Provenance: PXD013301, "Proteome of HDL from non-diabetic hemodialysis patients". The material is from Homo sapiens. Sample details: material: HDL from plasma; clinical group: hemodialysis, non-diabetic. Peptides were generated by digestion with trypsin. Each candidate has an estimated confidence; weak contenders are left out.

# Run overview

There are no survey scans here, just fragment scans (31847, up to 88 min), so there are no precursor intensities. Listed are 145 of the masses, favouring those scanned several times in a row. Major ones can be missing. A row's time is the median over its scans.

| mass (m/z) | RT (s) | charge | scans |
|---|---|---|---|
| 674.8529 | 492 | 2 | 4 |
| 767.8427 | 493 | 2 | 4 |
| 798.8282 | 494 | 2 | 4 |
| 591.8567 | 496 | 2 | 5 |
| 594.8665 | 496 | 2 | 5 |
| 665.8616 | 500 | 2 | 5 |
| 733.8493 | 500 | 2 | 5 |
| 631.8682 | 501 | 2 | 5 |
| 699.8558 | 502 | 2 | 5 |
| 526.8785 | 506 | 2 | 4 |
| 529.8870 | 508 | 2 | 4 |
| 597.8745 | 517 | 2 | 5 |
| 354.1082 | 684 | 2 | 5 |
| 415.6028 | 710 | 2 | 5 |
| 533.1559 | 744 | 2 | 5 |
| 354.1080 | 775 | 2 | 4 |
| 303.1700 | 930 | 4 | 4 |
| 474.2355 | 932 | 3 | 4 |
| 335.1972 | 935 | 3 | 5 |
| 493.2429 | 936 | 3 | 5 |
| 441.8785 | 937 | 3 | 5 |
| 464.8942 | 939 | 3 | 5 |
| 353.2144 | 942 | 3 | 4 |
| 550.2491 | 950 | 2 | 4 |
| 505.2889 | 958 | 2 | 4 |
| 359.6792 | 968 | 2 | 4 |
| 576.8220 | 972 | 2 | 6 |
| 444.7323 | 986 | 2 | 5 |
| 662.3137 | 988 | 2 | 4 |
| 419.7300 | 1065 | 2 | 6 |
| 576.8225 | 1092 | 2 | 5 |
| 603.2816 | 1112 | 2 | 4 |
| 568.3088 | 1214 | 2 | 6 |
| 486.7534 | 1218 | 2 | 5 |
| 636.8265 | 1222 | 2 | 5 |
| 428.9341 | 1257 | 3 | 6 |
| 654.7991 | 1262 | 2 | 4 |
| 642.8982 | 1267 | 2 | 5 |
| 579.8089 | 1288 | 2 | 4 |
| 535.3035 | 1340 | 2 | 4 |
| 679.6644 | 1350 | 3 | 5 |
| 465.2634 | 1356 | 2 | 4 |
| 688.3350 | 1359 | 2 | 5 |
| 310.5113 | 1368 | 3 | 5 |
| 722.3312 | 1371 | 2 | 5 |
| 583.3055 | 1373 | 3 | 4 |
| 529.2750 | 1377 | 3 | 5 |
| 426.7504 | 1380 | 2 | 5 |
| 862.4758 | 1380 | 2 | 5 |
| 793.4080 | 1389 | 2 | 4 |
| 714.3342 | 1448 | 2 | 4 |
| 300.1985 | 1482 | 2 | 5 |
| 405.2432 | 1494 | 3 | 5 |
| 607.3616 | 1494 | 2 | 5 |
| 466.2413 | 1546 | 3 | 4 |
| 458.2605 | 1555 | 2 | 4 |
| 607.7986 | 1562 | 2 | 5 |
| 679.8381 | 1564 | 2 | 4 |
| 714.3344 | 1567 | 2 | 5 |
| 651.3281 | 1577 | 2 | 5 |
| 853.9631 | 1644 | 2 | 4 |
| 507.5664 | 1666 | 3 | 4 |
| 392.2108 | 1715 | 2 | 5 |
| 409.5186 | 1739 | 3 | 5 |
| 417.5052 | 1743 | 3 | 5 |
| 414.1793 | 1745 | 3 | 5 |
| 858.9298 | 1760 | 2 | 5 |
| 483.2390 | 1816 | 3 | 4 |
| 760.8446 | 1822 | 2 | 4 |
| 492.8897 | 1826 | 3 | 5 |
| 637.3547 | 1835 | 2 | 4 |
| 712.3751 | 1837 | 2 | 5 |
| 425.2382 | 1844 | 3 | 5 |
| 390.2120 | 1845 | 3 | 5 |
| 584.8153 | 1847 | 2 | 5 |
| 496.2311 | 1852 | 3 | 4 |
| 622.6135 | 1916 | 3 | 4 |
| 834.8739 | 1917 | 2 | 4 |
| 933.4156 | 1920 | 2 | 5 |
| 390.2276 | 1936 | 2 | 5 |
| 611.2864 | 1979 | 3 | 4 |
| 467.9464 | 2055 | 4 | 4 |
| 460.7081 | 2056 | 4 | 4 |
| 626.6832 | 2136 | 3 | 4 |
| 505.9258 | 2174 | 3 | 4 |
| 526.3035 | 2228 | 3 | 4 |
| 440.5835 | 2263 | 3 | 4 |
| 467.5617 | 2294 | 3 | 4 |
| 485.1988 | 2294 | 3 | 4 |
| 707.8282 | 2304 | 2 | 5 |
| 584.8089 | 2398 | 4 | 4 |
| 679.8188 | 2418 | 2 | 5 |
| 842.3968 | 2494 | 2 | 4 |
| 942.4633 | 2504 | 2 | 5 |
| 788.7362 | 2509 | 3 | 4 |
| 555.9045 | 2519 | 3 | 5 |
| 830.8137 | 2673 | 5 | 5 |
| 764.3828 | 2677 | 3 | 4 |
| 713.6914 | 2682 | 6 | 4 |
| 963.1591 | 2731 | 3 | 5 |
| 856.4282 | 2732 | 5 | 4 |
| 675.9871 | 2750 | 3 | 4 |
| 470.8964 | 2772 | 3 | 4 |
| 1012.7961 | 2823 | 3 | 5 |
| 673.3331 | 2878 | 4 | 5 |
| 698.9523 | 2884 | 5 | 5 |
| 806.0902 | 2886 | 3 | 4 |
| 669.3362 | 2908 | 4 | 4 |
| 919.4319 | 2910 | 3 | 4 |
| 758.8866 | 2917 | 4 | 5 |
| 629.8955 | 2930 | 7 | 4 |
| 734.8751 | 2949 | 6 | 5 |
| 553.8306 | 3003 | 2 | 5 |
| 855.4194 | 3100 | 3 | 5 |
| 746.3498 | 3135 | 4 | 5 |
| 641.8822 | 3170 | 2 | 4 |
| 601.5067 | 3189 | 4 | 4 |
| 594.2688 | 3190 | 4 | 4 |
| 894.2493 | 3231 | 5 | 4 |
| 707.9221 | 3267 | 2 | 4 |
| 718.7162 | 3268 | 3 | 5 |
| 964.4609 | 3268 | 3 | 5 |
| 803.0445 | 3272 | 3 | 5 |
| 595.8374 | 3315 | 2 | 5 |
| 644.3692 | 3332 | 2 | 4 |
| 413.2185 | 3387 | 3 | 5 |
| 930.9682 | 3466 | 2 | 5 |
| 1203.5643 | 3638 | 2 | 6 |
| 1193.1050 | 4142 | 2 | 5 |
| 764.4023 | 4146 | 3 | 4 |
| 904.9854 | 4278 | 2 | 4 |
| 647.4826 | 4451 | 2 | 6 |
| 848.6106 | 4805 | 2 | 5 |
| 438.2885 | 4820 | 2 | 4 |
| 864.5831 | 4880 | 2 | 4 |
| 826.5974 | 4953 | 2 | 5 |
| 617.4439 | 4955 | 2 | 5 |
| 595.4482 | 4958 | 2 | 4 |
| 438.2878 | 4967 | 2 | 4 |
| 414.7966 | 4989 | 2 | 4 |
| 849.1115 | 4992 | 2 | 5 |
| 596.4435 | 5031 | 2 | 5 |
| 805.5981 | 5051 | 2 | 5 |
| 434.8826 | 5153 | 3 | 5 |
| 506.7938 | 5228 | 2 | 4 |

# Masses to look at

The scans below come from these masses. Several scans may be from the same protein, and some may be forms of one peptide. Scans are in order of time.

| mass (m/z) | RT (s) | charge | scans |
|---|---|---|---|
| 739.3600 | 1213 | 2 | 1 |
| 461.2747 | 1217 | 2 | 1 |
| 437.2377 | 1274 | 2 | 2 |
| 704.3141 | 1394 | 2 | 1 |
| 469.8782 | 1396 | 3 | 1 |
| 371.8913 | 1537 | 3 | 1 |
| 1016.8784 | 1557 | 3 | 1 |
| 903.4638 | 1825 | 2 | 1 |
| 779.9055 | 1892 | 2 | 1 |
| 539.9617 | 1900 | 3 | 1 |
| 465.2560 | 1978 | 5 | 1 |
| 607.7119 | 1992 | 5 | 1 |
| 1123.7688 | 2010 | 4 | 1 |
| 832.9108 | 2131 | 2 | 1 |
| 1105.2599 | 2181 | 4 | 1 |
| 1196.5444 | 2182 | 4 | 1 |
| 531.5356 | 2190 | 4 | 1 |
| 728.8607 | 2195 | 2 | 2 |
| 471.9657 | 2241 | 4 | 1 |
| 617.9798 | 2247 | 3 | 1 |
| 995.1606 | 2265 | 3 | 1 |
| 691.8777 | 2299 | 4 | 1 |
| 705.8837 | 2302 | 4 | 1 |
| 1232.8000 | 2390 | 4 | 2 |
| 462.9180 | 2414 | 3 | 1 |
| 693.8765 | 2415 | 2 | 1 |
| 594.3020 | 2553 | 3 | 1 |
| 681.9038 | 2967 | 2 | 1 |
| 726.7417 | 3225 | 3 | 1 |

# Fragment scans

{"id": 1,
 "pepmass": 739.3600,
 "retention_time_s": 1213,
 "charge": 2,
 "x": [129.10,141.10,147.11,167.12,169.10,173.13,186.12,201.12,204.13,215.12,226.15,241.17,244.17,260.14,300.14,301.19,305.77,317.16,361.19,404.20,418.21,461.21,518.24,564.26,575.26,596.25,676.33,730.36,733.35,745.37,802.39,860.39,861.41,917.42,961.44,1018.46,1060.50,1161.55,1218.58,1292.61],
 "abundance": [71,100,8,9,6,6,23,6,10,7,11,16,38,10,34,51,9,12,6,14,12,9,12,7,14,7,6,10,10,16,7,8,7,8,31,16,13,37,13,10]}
Call: (cam)-KMTVTDQVNC(cam)PK 70%
Protein: Apolipoprotein D (APOD, P05090), if the peptide is right
Identified fragments:
y1-H2O	129.10
y1	147.11
TV-CO internal	173.13
b1	186.12
TV internal	201.12
y2-H2O	226.15
y2	244.17
b2-NH3	300.14
b2	317.16
y3	404.20
b3	418.21
y4	518.24
precursor-H2O(2+)	730.36
b6	733.35
y6	745.37
y7	860.39
b7	861.41
y8	961.44
y9	1060.50
y10	1161.55
y11	1292.61

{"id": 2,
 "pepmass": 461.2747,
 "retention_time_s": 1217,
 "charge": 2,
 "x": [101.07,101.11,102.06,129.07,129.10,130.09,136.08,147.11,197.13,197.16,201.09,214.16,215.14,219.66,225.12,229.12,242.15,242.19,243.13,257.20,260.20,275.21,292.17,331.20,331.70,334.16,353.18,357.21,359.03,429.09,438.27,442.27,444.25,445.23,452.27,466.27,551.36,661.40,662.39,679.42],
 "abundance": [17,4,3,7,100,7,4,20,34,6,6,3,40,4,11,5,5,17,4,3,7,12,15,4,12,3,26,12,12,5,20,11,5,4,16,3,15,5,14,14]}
Call: EIQIYKK 90%
Identified fragments:
Q immonium	101.07
K immonium	101.11
a1	102.06
y1-H2O	129.10
y1-NH3	130.09
Y immonium	136.08
y1	147.11
IQ-CO internal	214.16
a2	215.14
b2-H2O	225.12
IQ internal	242.15
b2	243.13
y2-H2O	257.20
y2	275.21
YK internal	292.17
y5-NH3(2+)	331.70
b3-H2O	353.18
y3	438.27
precursor-H2O(2+)	452.27
b4-H2O	466.27
y4	551.36
y5-NH3	662.39
y5	679.42

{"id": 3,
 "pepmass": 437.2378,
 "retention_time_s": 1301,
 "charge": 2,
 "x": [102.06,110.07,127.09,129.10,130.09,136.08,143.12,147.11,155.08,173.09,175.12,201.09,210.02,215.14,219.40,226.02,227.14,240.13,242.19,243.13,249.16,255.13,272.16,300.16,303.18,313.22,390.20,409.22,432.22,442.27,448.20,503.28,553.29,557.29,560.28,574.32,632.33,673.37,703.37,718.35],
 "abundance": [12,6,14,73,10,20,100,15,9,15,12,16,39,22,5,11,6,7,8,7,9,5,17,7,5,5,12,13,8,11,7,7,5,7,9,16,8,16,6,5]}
Call: (cam)-IEALNEK 65%; or IADAIENK 20%
Different peptides fit this precursor.
Protein: Spectrin alpha chain, erythrocytic 1 (SPTA1, P02549), if the peptide is right
Identified fragments for the leading candidate:
E immonium	102.06
y1-H2O	129.10
y1-NH3	130.09
a1	143.12
y1	147.11
a2	272.16
b2	300.16
y3	390.20
y4	503.28
y5-NH3	557.29
y5	574.32
y6	703.37

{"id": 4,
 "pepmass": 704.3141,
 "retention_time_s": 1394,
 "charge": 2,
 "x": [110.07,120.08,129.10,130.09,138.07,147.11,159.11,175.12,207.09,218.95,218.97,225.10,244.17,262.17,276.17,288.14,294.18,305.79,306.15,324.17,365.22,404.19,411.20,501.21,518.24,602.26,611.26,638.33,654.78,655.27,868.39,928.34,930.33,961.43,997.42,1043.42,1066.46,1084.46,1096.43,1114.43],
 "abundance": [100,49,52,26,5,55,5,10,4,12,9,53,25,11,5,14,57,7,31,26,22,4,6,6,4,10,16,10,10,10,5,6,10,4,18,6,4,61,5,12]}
Call: VSHSEDDC(cam)LAFK 99%
Protein: Complement C3 (C3, P01024)
Identified fragments:
H immonium	110.07
F immonium	120.08
y1-H2O	129.10
y1-NH3	130.09
y1	147.11
a2	159.11
SH-H2O internal	207.09
SH internal	225.10
y2-H2O	276.17
y2	294.18
b3-H2O	306.15
b3	324.17
y3	365.22
b4	411.20
y10-H2O(2+)	602.26
y10(2+)	611.26
y5	638.33
y11(2+)	654.78
b6	655.27
y7	868.39
b8	930.33
y8	997.42
b9	1043.42
y9-H2O	1066.46
y9	1084.46
b10-H2O	1096.43
b10	1114.43

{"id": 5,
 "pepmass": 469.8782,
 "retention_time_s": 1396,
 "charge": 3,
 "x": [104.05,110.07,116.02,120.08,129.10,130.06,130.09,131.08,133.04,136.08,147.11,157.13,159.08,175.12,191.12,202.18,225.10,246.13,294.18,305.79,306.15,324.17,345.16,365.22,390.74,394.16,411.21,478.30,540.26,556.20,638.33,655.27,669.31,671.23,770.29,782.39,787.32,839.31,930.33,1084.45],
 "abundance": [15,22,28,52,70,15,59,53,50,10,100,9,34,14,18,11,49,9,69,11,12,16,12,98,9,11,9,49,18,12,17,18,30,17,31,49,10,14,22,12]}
The same neutral mass as scan 4, at another charge and at about the same time. Recurring here: scan 4's b4, b6, b8, y1, y2, y3, y5 and y9.
Call: VSHSEDDC(cam)LAFK 99%
Protein: Complement C3 (C3, P01024)
Identified fragments:
H immonium	110.07
F immonium	120.08
y1-H2O	129.10
y1-NH3	130.09
C(cam) immonium	133.04
y1	147.11
SH internal	225.10
y2	294.18
b3-H2O	306.15
b3	324.17
C(cam)LA internal	345.16
y3	365.22
b4	411.21
y4	478.30
y5	638.33
b6	655.27
b7	770.29
b8	930.33
y9	1084.45

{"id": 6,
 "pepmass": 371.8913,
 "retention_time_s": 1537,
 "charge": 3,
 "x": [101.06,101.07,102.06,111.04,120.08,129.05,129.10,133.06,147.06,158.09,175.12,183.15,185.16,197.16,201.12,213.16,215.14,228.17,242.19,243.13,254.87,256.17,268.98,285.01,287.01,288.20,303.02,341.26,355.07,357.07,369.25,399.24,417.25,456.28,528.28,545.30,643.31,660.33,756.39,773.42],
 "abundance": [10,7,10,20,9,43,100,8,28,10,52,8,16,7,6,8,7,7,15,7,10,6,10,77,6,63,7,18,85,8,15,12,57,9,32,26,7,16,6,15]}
Call: IKVLN(deam)QELR 98%
Protein: Apolipoprotein D (APOD, P05090)
Identified fragments:
Q immonium	101.07
E immonium	102.06
y1-NH3	158.09
y1	175.12
b2	242.19
y2	288.20
b3	341.26
y3-H2O	399.24
y3	417.25
KVLN(deam) internal	456.28
y4-NH3	528.28
y4	545.30
y5-NH3	643.31
y5	660.33
y6-NH3	756.39
y6	773.42

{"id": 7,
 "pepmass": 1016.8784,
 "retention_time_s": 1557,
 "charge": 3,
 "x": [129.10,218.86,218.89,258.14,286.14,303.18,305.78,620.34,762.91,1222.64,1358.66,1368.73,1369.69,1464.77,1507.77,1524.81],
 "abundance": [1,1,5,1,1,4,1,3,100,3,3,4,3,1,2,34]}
Call: unknown

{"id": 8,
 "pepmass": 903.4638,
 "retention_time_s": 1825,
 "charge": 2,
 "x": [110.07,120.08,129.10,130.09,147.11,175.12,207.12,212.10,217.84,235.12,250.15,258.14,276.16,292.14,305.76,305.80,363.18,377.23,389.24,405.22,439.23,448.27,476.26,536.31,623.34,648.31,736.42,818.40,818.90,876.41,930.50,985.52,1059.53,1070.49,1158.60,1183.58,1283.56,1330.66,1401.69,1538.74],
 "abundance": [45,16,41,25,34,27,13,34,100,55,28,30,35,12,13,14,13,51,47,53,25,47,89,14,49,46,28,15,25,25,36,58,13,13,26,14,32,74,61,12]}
Call: LGPHAGDVEGHLSFLEK 99%
Protein: Apolipoprotein A-IV (APOA4, P06727)
Identified fragments:
H immonium	110.07
F immonium	120.08
y1-H2O	129.10
y1-NH3	130.09
y1	147.11
PH-CO internal	207.12
PH internal	235.12
b3-H2O	250.15
y2-H2O	258.14
y2	276.16
GPHA internal	363.18
a4	377.23
y3	389.24
b4	405.22
a5	448.27
b5	476.26
y4	536.31
y5	623.34
b7	648.31
y6	736.42
y15(2+)	818.40
y15(2+) M+1	818.90
b9	876.41
y8	930.50
y9	1059.53
b11	1070.49
y10	1158.60
b12	1183.58
y12	1330.66
y13	1401.69
y14	1538.74

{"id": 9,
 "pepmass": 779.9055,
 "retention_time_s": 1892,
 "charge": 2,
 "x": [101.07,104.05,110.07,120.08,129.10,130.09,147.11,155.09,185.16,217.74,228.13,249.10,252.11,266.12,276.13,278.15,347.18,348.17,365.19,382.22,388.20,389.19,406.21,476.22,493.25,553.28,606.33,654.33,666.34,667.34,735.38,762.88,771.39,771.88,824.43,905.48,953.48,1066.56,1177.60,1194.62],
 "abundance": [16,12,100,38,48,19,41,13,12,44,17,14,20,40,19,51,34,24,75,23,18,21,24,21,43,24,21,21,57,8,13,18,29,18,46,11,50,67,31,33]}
Call: LNHQLEGLTFQMK 99%
Protein: Apolipoprotein A-IV (APOA4, P06727)
Identified fragments:
Q immonium	101.07
M immonium	104.05
H immonium	110.07
F immonium	120.08
y1-H2O	129.10
y1-NH3	130.09
y1	147.11
b2	228.13
NH internal	252.11
HQ internal	266.12
FQ internal	276.13
y2	278.15
b3-H2O	347.18
b3-NH3	348.17
b3	365.19
y3-H2O	388.20
y3-NH3	389.19
y3	406.21
b4-NH3	476.22
b4	493.25
y4	553.28
b5	606.33
y5	654.33
y11(2+)	666.34
b6	735.38
precursor-NH3(2+)	771.39
y7	824.43
b8	905.48
y8	953.48
y9	1066.56
y10-NH3	1177.60
y10	1194.62

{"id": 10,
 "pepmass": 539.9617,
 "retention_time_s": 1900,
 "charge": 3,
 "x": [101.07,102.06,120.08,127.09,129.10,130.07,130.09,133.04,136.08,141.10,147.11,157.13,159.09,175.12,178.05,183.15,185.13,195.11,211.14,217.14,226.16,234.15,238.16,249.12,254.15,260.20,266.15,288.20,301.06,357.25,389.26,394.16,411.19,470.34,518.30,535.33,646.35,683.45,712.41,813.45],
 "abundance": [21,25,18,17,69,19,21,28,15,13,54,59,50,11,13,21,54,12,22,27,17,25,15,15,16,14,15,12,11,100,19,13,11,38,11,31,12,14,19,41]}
Call: KFLEQEC(cam)NVLPLK 99%
Protein: Pulmonary surfactant-associated protein B (SFTPB, P07988)
Identified fragments:
Q immonium	101.07
E immonium	102.06
F immonium	120.08
y1-H2O	129.10
y1-NH3	130.09
C(cam) immonium	133.04
y1	147.11
y2	260.20
y3	357.25
b3	389.26
y4	470.34
b4	518.30
b5	646.35
y6	683.45

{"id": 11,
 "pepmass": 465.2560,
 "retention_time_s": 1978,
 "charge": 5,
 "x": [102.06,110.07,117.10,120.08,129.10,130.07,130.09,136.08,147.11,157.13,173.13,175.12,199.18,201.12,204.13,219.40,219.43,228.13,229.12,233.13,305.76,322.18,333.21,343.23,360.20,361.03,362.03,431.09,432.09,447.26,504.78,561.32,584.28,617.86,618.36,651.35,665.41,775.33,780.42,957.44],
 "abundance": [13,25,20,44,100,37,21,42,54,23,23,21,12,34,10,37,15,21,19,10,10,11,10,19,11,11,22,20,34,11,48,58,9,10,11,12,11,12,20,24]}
Call: AKEC(cam)SQALSLILDIDHGKPVK 90%
Protein: Platelet-activating factor acetylhydrolase (PLA2G7, Q13093)
Identified fragments:
E immonium	102.06
H immonium	110.07
y1-H2O	129.10
y1-NH3	130.09
y1	147.11
y6(2+)	333.21
y3	343.23
y8(2+)	447.26
y9(2+)	504.78
y10(2+)	561.32
y11(2+)	617.86
y11(2+) M+1	618.36
y6	665.41
b7	775.33
b9-H2O	957.44

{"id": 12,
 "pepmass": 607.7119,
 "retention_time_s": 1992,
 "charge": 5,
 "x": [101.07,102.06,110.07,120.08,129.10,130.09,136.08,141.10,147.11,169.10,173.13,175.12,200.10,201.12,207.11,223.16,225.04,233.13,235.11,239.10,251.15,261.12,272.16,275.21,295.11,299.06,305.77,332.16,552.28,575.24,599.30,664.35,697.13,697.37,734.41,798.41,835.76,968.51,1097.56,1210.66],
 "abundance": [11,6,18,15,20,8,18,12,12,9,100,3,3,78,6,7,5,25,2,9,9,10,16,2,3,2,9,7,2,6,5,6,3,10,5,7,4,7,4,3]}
Call: SLAPYAQDTQEKLNHQLEGLTFQM(ox)KK 90%
Protein: Apolipoprotein A-IV (APOA4, P06727)
Identified fragments:
Q immonium	101.07
E immonium	102.06
H immonium	110.07
F immonium	120.08
y1-H2O	129.10
y1-NH3	130.09
Y immonium	136.08
AP-CO internal	141.10
y1	147.11
AP internal	169.10
a2	173.13
AQ internal	200.10
b2	201.12
YA-CO internal	207.11
y5(3+)	233.13
YA internal	235.11
PY internal	261.12
b3	272.16
y2	275.21
APY internal	332.16
PYAQD internal	575.24
y5	697.37
y6	798.41
y8	968.51
y9	1097.56
y10	1210.66

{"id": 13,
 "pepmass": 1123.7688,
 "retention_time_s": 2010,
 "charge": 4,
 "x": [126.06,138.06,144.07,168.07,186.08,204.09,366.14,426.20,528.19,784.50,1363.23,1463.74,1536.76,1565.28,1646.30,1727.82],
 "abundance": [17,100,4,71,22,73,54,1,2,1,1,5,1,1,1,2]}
Call: none found

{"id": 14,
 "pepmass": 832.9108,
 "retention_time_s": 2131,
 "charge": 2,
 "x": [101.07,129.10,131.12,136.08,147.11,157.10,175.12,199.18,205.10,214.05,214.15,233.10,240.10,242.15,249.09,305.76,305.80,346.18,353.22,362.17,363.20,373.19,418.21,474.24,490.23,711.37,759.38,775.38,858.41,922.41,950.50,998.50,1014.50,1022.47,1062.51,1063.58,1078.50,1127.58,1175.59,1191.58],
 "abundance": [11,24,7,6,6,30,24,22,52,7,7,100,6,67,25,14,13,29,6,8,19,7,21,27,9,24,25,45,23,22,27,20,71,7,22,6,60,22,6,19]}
Call: TMLQIGVM(ox)PM(ox)LNER 99%
Protein: Phospholipid transfer protein (PLTP, P55058)
Identified fragments:
Q immonium	101.07
GV-CO internal	129.10
GV internal	157.10
y1	175.12
a2	205.10
LQ-CO internal	214.15
b2	233.10
LQ internal	242.15
b3	346.18
MLQ internal	373.19
y3	418.21
b4	474.24
y6	775.38
y7-CH4SO	858.41
y7	922.41
y9-CH4SO	1014.50
y9	1078.50
y10-CH4SO	1127.58
y10	1191.58

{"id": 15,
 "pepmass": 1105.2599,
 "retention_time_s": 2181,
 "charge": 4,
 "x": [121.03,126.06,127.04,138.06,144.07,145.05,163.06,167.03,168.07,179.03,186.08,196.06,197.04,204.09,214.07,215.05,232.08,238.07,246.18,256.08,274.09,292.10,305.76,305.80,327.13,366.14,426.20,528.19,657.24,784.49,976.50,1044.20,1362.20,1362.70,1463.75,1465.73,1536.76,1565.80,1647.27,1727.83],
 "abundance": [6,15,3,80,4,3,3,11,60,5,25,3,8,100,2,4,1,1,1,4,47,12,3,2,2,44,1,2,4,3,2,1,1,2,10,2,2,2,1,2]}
Call: not identified

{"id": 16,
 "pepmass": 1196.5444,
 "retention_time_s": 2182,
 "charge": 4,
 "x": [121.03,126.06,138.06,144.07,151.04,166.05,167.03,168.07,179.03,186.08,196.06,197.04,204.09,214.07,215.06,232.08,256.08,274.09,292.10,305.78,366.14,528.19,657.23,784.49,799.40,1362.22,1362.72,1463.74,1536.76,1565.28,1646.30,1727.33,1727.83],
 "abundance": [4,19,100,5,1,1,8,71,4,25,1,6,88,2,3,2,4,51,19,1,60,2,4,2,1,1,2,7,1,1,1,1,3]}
Call: unassigned

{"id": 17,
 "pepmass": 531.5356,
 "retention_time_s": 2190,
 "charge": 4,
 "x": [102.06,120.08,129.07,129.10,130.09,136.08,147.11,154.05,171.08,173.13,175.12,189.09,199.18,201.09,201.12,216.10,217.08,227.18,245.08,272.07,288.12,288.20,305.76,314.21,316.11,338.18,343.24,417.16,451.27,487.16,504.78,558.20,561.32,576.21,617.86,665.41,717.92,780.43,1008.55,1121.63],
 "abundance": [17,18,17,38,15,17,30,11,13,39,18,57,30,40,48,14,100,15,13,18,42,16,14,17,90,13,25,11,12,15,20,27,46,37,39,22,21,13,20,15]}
Compared with scan 11, this peptide measures about 199.13 Da lighter. Shared peaks include scan 11's y1, y3, y6, y9(2+), y10(2+) and y11(2+). Moved by the same mass: scan 11's b7 to 576.21 (b5 here).
Call: EC(cam)SQALSLILDIDHGKPVK 99%
Protein: Platelet-activating factor acetylhydrolase (PLA2G7, Q13093)
Identified fragments:
a1	102.06
y1-H2O	129.10
y1-NH3	130.09
y1	147.11
b2-H2O	272.07
LSL internal	314.21
y3	343.24
b4-H2O	487.16
y9(2+)	504.78
b5-H2O	558.20
y10(2+)	561.32
b5	576.21
y11(2+)	617.86
y6	665.41
y13(2+)	717.92
y7	780.43
y9	1008.55
y10	1121.63

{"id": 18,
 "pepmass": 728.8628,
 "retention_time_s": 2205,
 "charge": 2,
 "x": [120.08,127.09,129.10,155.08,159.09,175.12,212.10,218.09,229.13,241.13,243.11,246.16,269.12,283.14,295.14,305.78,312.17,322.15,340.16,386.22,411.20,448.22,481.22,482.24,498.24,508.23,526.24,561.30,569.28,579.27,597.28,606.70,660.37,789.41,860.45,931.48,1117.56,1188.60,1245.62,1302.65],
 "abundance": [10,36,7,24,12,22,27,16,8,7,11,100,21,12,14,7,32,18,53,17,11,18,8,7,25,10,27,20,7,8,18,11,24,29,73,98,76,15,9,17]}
Call: GPGGAWAAEVISN(deam)AR 99%
Protein: Serum amyloid A-2 protein (SAA2, P0DJI9)
Identified fragments:
a2	127.09
b2	155.08
W immonium	159.09
y1	175.12
b3	212.10
y2-NH3	229.13
a4	241.13
y2	246.16
b4	269.12
PGGA internal	283.14
a5	312.17
b5-H2O	322.15
b5	340.16
y4	448.22
a6	498.24
b6-H2O	508.23
b6	526.24
y5	561.30
a7	569.28
b7-H2O	579.27
b7	597.28
y6	660.37
y7	789.41
y8	860.45
y9	931.48
y10	1117.56
y11	1188.60
y12	1245.62
y13	1302.65

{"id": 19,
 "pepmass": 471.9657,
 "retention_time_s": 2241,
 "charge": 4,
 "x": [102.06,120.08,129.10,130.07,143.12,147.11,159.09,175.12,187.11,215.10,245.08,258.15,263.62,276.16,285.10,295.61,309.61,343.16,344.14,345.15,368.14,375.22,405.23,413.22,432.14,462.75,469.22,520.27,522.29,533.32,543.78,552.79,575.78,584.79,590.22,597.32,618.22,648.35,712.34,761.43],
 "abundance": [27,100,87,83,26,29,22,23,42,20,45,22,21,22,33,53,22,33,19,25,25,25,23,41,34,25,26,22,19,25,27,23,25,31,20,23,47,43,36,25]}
Call: MHM(diox)WVEDVLDKFM(ox)R 45%; or M(diox)HMWVEDVLDKFM(ox)R 35%; or MHMW(diox)VEDVLDKFM(ox)R 10%
The site of the modification is ambiguous.
Protein: Prenylcysteine oxidase 1 (PCYOX1, Q9UHG3)
Identified fragments for the leading candidate:
E immonium	102.06
F immonium	120.08
W immonium	159.09
y1	175.12
b4(2+)	309.61
y3-CH4SO	405.23
y6(2+)	413.22
b3	432.14
y7(2+)	462.75
y3	469.22
y8(2+)	520.27
y4-CH4SO	533.32
y9-CH4SO(2+)	552.79
y9-H2O(2+)	575.78
y9(2+)	584.79
a4	590.22
y4	597.32
b4	618.22
y5-CH4SO	648.35
y5	712.34
y6-CH4SO	761.43

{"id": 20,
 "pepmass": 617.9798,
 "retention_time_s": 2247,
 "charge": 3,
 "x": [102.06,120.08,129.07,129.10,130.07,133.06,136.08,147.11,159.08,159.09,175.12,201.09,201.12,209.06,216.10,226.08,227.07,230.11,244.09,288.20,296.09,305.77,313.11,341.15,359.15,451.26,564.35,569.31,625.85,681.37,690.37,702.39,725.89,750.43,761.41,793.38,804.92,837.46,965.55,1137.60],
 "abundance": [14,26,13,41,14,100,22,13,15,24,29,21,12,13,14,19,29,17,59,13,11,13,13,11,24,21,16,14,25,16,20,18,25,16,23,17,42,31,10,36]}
Call: DQSAAEIGDKSWLYLR 99%
Protein: Platelet-activating factor acetylhydrolase (PLA2G7, Q13093)
Identified fragments:
E immonium	102.06
Y immonium	136.08
SA internal	159.08
W immonium	159.09
y1	175.12
AE internal	201.09
a2	216.10
b2-H2O	226.08
b2-NH3	227.07
SAA internal	230.11
b2	244.09
y2	288.20
b3-H2O	313.11
SAAE internal	359.15
y3	451.26
y4	564.35
y9(2+)	569.31
y10(2+)	625.85
y11-H2O(2+)	681.37
y11(2+)	690.37
y12(2+)	725.89
y5	750.43
y13(2+)	761.41
y14(2+)	804.92
y6	837.46
y7	965.55
y9	1137.60

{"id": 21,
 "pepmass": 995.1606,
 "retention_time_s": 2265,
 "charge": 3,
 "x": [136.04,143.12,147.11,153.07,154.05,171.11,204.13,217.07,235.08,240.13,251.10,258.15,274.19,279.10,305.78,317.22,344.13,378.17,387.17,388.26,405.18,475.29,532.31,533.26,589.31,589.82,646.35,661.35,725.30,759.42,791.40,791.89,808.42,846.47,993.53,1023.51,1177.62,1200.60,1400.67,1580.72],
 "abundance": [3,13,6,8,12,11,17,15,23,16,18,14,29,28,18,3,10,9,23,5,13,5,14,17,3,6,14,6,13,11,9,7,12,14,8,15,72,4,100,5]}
Call: FYHKADGMLHISGLSSVDAGAYRC(cam)VAR with an M+2 precursor 60%
Protein: Matrix-remodeling-associated protein 5 (MXRA5, Q9NR99), if the peptide is right
Identified fragments:
ISG-H2O internal	240.13
ISG internal	258.15
y5	661.35
y15(2+)	791.40
y9	1023.51
b12	1400.67

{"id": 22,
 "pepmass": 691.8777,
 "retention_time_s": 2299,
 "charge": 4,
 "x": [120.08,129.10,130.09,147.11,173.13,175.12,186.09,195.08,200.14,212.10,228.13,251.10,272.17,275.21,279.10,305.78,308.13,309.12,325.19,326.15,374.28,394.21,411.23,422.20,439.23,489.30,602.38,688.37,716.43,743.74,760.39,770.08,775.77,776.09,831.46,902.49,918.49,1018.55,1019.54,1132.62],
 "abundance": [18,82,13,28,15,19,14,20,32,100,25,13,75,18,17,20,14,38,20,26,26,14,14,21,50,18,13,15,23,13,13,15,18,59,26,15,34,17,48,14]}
Call: NPNLPPETVDSLKNILTSN(deam)NIDVKK 70%; or NPNLPPETVDSLKNILTSNN(deam)IDVKK 15%
The site of the modification is ambiguous.
Protein: Apolipoprotein D (APOD, P05090)
Identified fragments for the leading candidate:
y1-H2O	129.10
y1-NH3	130.09
y1	147.11
b2-NH3	195.08
NL-CO internal	200.14
b2	212.10
NL internal	228.13
y2	275.21
b3-H2O	308.13
b3-NH3	309.12
PNL internal	325.19
b3	326.15
y3	374.28
a4	411.23
b4-NH3	422.20
b4	439.23
y4	489.30
y5	602.38
y6	716.43
y20(3+)	743.74
b14(2+)	760.39
y21(3+)	776.09
y7	831.46
y8	918.49
y9	1019.54
y10	1132.62

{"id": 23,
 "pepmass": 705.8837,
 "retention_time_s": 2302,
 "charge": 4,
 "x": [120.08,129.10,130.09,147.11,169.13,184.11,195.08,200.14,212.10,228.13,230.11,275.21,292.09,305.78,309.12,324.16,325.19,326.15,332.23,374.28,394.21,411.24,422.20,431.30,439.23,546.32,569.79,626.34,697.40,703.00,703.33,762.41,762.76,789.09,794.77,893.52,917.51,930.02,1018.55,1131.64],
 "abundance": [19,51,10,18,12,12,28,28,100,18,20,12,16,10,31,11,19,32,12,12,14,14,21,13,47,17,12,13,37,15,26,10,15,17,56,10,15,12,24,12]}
Call: NPNLPPETVDSLK(cam)NILTSNNIDVKK 25%; or NPNLPPETVD(cam)SLKNILTSNNIDVKK 10%
The site of the modification is ambiguous.
Protein: Apolipoprotein D (APOD, P05090), if the peptide is right
Identified fragments for the leading candidate:
y1-H2O	129.10
y1-NH3	130.09
y1	147.11
a2	184.11
b2-NH3	195.08
NL-CO internal	200.14
b2	212.10
NL internal	228.13
y2	275.21
b3-NH3	309.12
PPE internal	324.16
PNL internal	325.19
b3	326.15
y3	374.28
a4	411.24
b4-NH3	422.20
b4	439.23
y21(3+)	794.77
y8	917.51
y16(2+)	930.02
y9	1018.55
y10	1131.64

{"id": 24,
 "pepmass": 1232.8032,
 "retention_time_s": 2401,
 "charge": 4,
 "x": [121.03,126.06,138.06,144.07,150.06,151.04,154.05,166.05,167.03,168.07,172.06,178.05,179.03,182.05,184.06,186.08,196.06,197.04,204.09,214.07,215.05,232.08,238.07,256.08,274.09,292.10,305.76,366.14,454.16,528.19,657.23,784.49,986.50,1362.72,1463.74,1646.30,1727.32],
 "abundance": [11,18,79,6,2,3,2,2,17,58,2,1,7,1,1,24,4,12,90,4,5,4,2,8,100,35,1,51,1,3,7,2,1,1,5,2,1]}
Call: not identified

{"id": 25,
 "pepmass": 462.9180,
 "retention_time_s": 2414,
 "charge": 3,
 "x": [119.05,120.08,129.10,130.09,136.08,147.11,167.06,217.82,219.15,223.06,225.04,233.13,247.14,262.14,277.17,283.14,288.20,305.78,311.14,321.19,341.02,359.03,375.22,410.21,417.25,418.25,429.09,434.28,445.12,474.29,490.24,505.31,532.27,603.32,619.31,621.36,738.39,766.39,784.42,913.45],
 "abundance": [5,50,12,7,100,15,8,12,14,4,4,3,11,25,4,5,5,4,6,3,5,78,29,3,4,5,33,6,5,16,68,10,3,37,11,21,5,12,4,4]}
Call: RAFDLYFVLDK 99%
Protein: Anthrax toxin receptor 2 (ANTXR2, P58335)
Identified fragments:
F immonium	120.08
y1-H2O	129.10
y1-NH3	130.09
Y immonium	136.08
y1	147.11
FV-CO internal	219.15
FV internal	247.14
y2	262.14
YF-CO internal	283.14
YF internal	311.14
y3	375.22
YFV internal	410.21
y4	474.29
b4	490.24
b5	603.32
y5	621.36
a6	738.39
b6	766.39
y6	784.42
b7	913.45

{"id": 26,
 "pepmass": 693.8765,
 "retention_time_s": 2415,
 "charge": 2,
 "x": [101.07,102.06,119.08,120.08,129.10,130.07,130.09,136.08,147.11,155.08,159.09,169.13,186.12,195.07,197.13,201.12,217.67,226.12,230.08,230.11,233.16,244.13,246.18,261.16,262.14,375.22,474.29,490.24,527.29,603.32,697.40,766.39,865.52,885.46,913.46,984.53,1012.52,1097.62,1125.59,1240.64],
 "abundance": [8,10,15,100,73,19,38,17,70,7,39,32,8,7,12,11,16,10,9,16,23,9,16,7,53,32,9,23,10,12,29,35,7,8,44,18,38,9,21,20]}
Same neutral mass as scan 25, in a different charge state and at about the same time. Shared peaks include scan 25's b4, b5, b6, b7, y1, y2, y3 and y4.
Call: RAFDLYFVLDK 98%
Protein: Anthrax toxin receptor 2 (ANTXR2, P58335)
Identified fragments:
F immonium	120.08
y1-H2O	129.10
y1-NH3	130.09
Y immonium	136.08
y1	147.11
y2-H2O	244.13
y2	262.14
y3	375.22
y4	474.29
b4	490.24
b5	603.32
b6	766.39
a7	885.46
b7	913.46
a8	984.53
b8	1012.52
b10	1240.64

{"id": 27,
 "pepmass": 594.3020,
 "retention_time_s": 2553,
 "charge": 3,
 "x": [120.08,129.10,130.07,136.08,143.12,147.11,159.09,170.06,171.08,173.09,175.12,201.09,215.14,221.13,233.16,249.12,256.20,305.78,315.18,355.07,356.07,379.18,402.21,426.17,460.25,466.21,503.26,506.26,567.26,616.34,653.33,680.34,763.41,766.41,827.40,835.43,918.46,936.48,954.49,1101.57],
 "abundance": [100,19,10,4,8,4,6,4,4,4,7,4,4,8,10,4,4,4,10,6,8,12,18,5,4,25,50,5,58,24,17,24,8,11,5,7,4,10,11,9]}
Call: KVYDFLSTFITSGM(ox)R 99%
Protein: Phospholipid transfer protein (PLTP, P55058)
Identified fragments:
F immonium	120.08
Y immonium	136.08
y1	175.12
IT internal	215.14
TF-CO internal	221.13
TF internal	249.12
y3-CH4SO	315.18
y3	379.18
y4-CH4SO	402.21
YDF internal	426.17
y4	466.21
y5-CH4SO	503.26
b4	506.26
y5	567.26
y6-CH4SO	616.34
b5	653.33
y6	680.34
y7-CH4SO	763.41
b6	766.41
y7	827.40
b7-H2O	835.43
b8-H2O	936.48
b8	954.49
b9	1101.57

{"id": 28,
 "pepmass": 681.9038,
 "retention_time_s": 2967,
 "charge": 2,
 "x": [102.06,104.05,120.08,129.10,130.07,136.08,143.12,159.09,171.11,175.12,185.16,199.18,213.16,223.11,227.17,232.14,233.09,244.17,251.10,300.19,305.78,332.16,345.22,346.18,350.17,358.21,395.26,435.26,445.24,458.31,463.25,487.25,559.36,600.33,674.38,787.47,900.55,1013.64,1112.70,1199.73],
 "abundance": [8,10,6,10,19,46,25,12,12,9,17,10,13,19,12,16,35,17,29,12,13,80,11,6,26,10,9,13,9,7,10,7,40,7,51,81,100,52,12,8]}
Call: YSVILLDTLLGR 99%
Protein: Pulmonary surfactant-associated protein B (SFTPB, P07988)
Identified fragments:
Y immonium	136.08
LG-CO internal	143.12
LG internal	171.11
y1	175.12
VI-CO internal	185.16
IL-CO internal	199.18
VI internal	213.16
a2	223.11
IL internal	227.17
y2	232.14
b2-H2O	233.09
b2	251.10
SVI internal	300.19
b3-H2O	332.16
y3	345.22
b3	350.17
a4	435.26
b4-H2O	445.24
y4	458.31
b4	463.25
y5	559.36
y6	674.38
y7	787.47
y8	900.55
y9	1013.64
y10	1112.70
y11	1199.73

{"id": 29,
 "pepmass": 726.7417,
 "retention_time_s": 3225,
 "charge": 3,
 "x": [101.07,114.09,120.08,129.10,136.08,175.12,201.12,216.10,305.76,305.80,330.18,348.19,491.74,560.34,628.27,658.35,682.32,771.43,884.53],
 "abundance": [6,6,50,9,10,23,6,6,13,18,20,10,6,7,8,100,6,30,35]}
Call: LSFIVFSSQATIILPLTGDR 90%
Protein: Anthrax toxin receptor 2 (ANTXR2, P58335)
Identified fragments:
Q immonium	101.07
F immonium	120.08
y1	175.12
b2	201.12
y4-NH3(2+)	216.10
b3-H2O	330.18
b3	348.19
b5	560.34
y6	658.35
y7	771.43
y8	884.53

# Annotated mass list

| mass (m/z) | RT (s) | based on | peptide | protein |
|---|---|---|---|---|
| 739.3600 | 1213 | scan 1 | (cam)-KMTVTDQVNC(cam)PK (uncertain) | APOD, if the peptide is right |
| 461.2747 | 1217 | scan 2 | EIQIYKK | - |
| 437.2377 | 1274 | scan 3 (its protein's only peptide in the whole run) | (cam)-IEALNEK (uncertain) | SPTA1, if the peptide is right (rests on one peptide) |
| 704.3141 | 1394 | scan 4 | VSHSEDDC(cam)LAFK | C3 |
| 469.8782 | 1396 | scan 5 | VSHSEDDC(cam)LAFK | C3 |
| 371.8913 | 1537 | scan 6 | IKVLN(deam)QELR | APOD |
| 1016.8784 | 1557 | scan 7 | not assigned | - |
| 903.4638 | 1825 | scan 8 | LGPHAGDVEGHLSFLEK | APOA4 |
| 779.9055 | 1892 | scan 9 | LNHQLEGLTFQMK | APOA4 |
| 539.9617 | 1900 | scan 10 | KFLEQEC(cam)NVLPLK | SFTPB |
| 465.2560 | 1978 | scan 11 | AKEC(cam)SQALSLILDIDHGKPVK | PLA2G7 |
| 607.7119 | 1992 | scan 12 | SLAPYAQDTQEKLNHQLEGLTFQM(ox)KK | APOA4 |
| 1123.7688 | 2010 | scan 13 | not assigned | - |
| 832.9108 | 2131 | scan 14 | TMLQIGVM(ox)PM(ox)LNER | PLTP |
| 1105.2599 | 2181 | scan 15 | not assigned | - |
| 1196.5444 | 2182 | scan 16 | not assigned | - |
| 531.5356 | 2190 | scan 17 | EC(cam)SQALSLILDIDHGKPVK | PLA2G7 |
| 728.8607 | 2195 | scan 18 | GPGGAWAAEVISN(deam)AR | SAA2 |
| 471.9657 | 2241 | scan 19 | MHM(diox)WVEDVLDKFM(ox)R (site uncertain) | PCYOX1 |
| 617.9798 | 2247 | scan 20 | DQSAAEIGDKSWLYLR | PLA2G7 |
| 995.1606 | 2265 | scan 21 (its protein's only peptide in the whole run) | FYHKADGMLHISGLSSVDAGAYRC(cam)VAR with an M+2 precursor (uncertain) | MXRA5, if the peptide is right (rests on one peptide) |
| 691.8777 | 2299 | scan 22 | NPNLPPETVDSLKNILTSN(deam)NIDVKK (site uncertain) | APOD |
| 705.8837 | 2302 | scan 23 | NPNLPPETVDSLK(cam)NILTSNNIDVKK (only a guess) | APOD, if the peptide is right |
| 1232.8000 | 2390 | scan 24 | not assigned | - |
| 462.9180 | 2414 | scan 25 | RAFDLYFVLDK | ANTXR2 |
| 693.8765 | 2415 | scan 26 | RAFDLYFVLDK | ANTXR2 |
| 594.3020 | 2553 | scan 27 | KVYDFLSTFITSGM(ox)R | PLTP |
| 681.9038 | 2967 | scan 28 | YSVILLDTLLGR | SFTPB |
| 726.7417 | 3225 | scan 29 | LSFIVFSSQATIILPLTGDR | ANTXR2 |

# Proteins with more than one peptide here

- Scans 6 and 22: 2 peptides of Apolipoprotein D (APOD, P05090). These scans cover residues 74-82 and 152-176 of its 189 residues. Scans 1 and 23 may belong here too.
- Scans 8, 9 and 12: 3 peptides of Apolipoprotein A-IV (APOA4, P06727). These scans cover residues 222-247 and 329-345 of its 396 residues.
- Scans 10 and 28: 2 peptides of Pulmonary surfactant-associated protein B (SFTPB, P07988). These scans cover residues 94-106 and 253-264 of its 381 residues.
- Scans 11, 17 and 20: 3 peptides of Platelet-activating factor acetylhydrolase (PLA2G7, Q13093). These scans cover residues 192-207 and 226-246 of its 441 residues.
- Scans 14 and 27: 2 peptides of Phospholipid transfer protein (PLTP, P55058). These scans cover residues 163-177 and 416-429 of its 493 residues.
- Scans 25, 26 and 29: 2 peptides of Anthrax toxin receptor 2 (ANTXR2, P58335). These scans cover residues 41-51 and 80-99 of its 489 residues.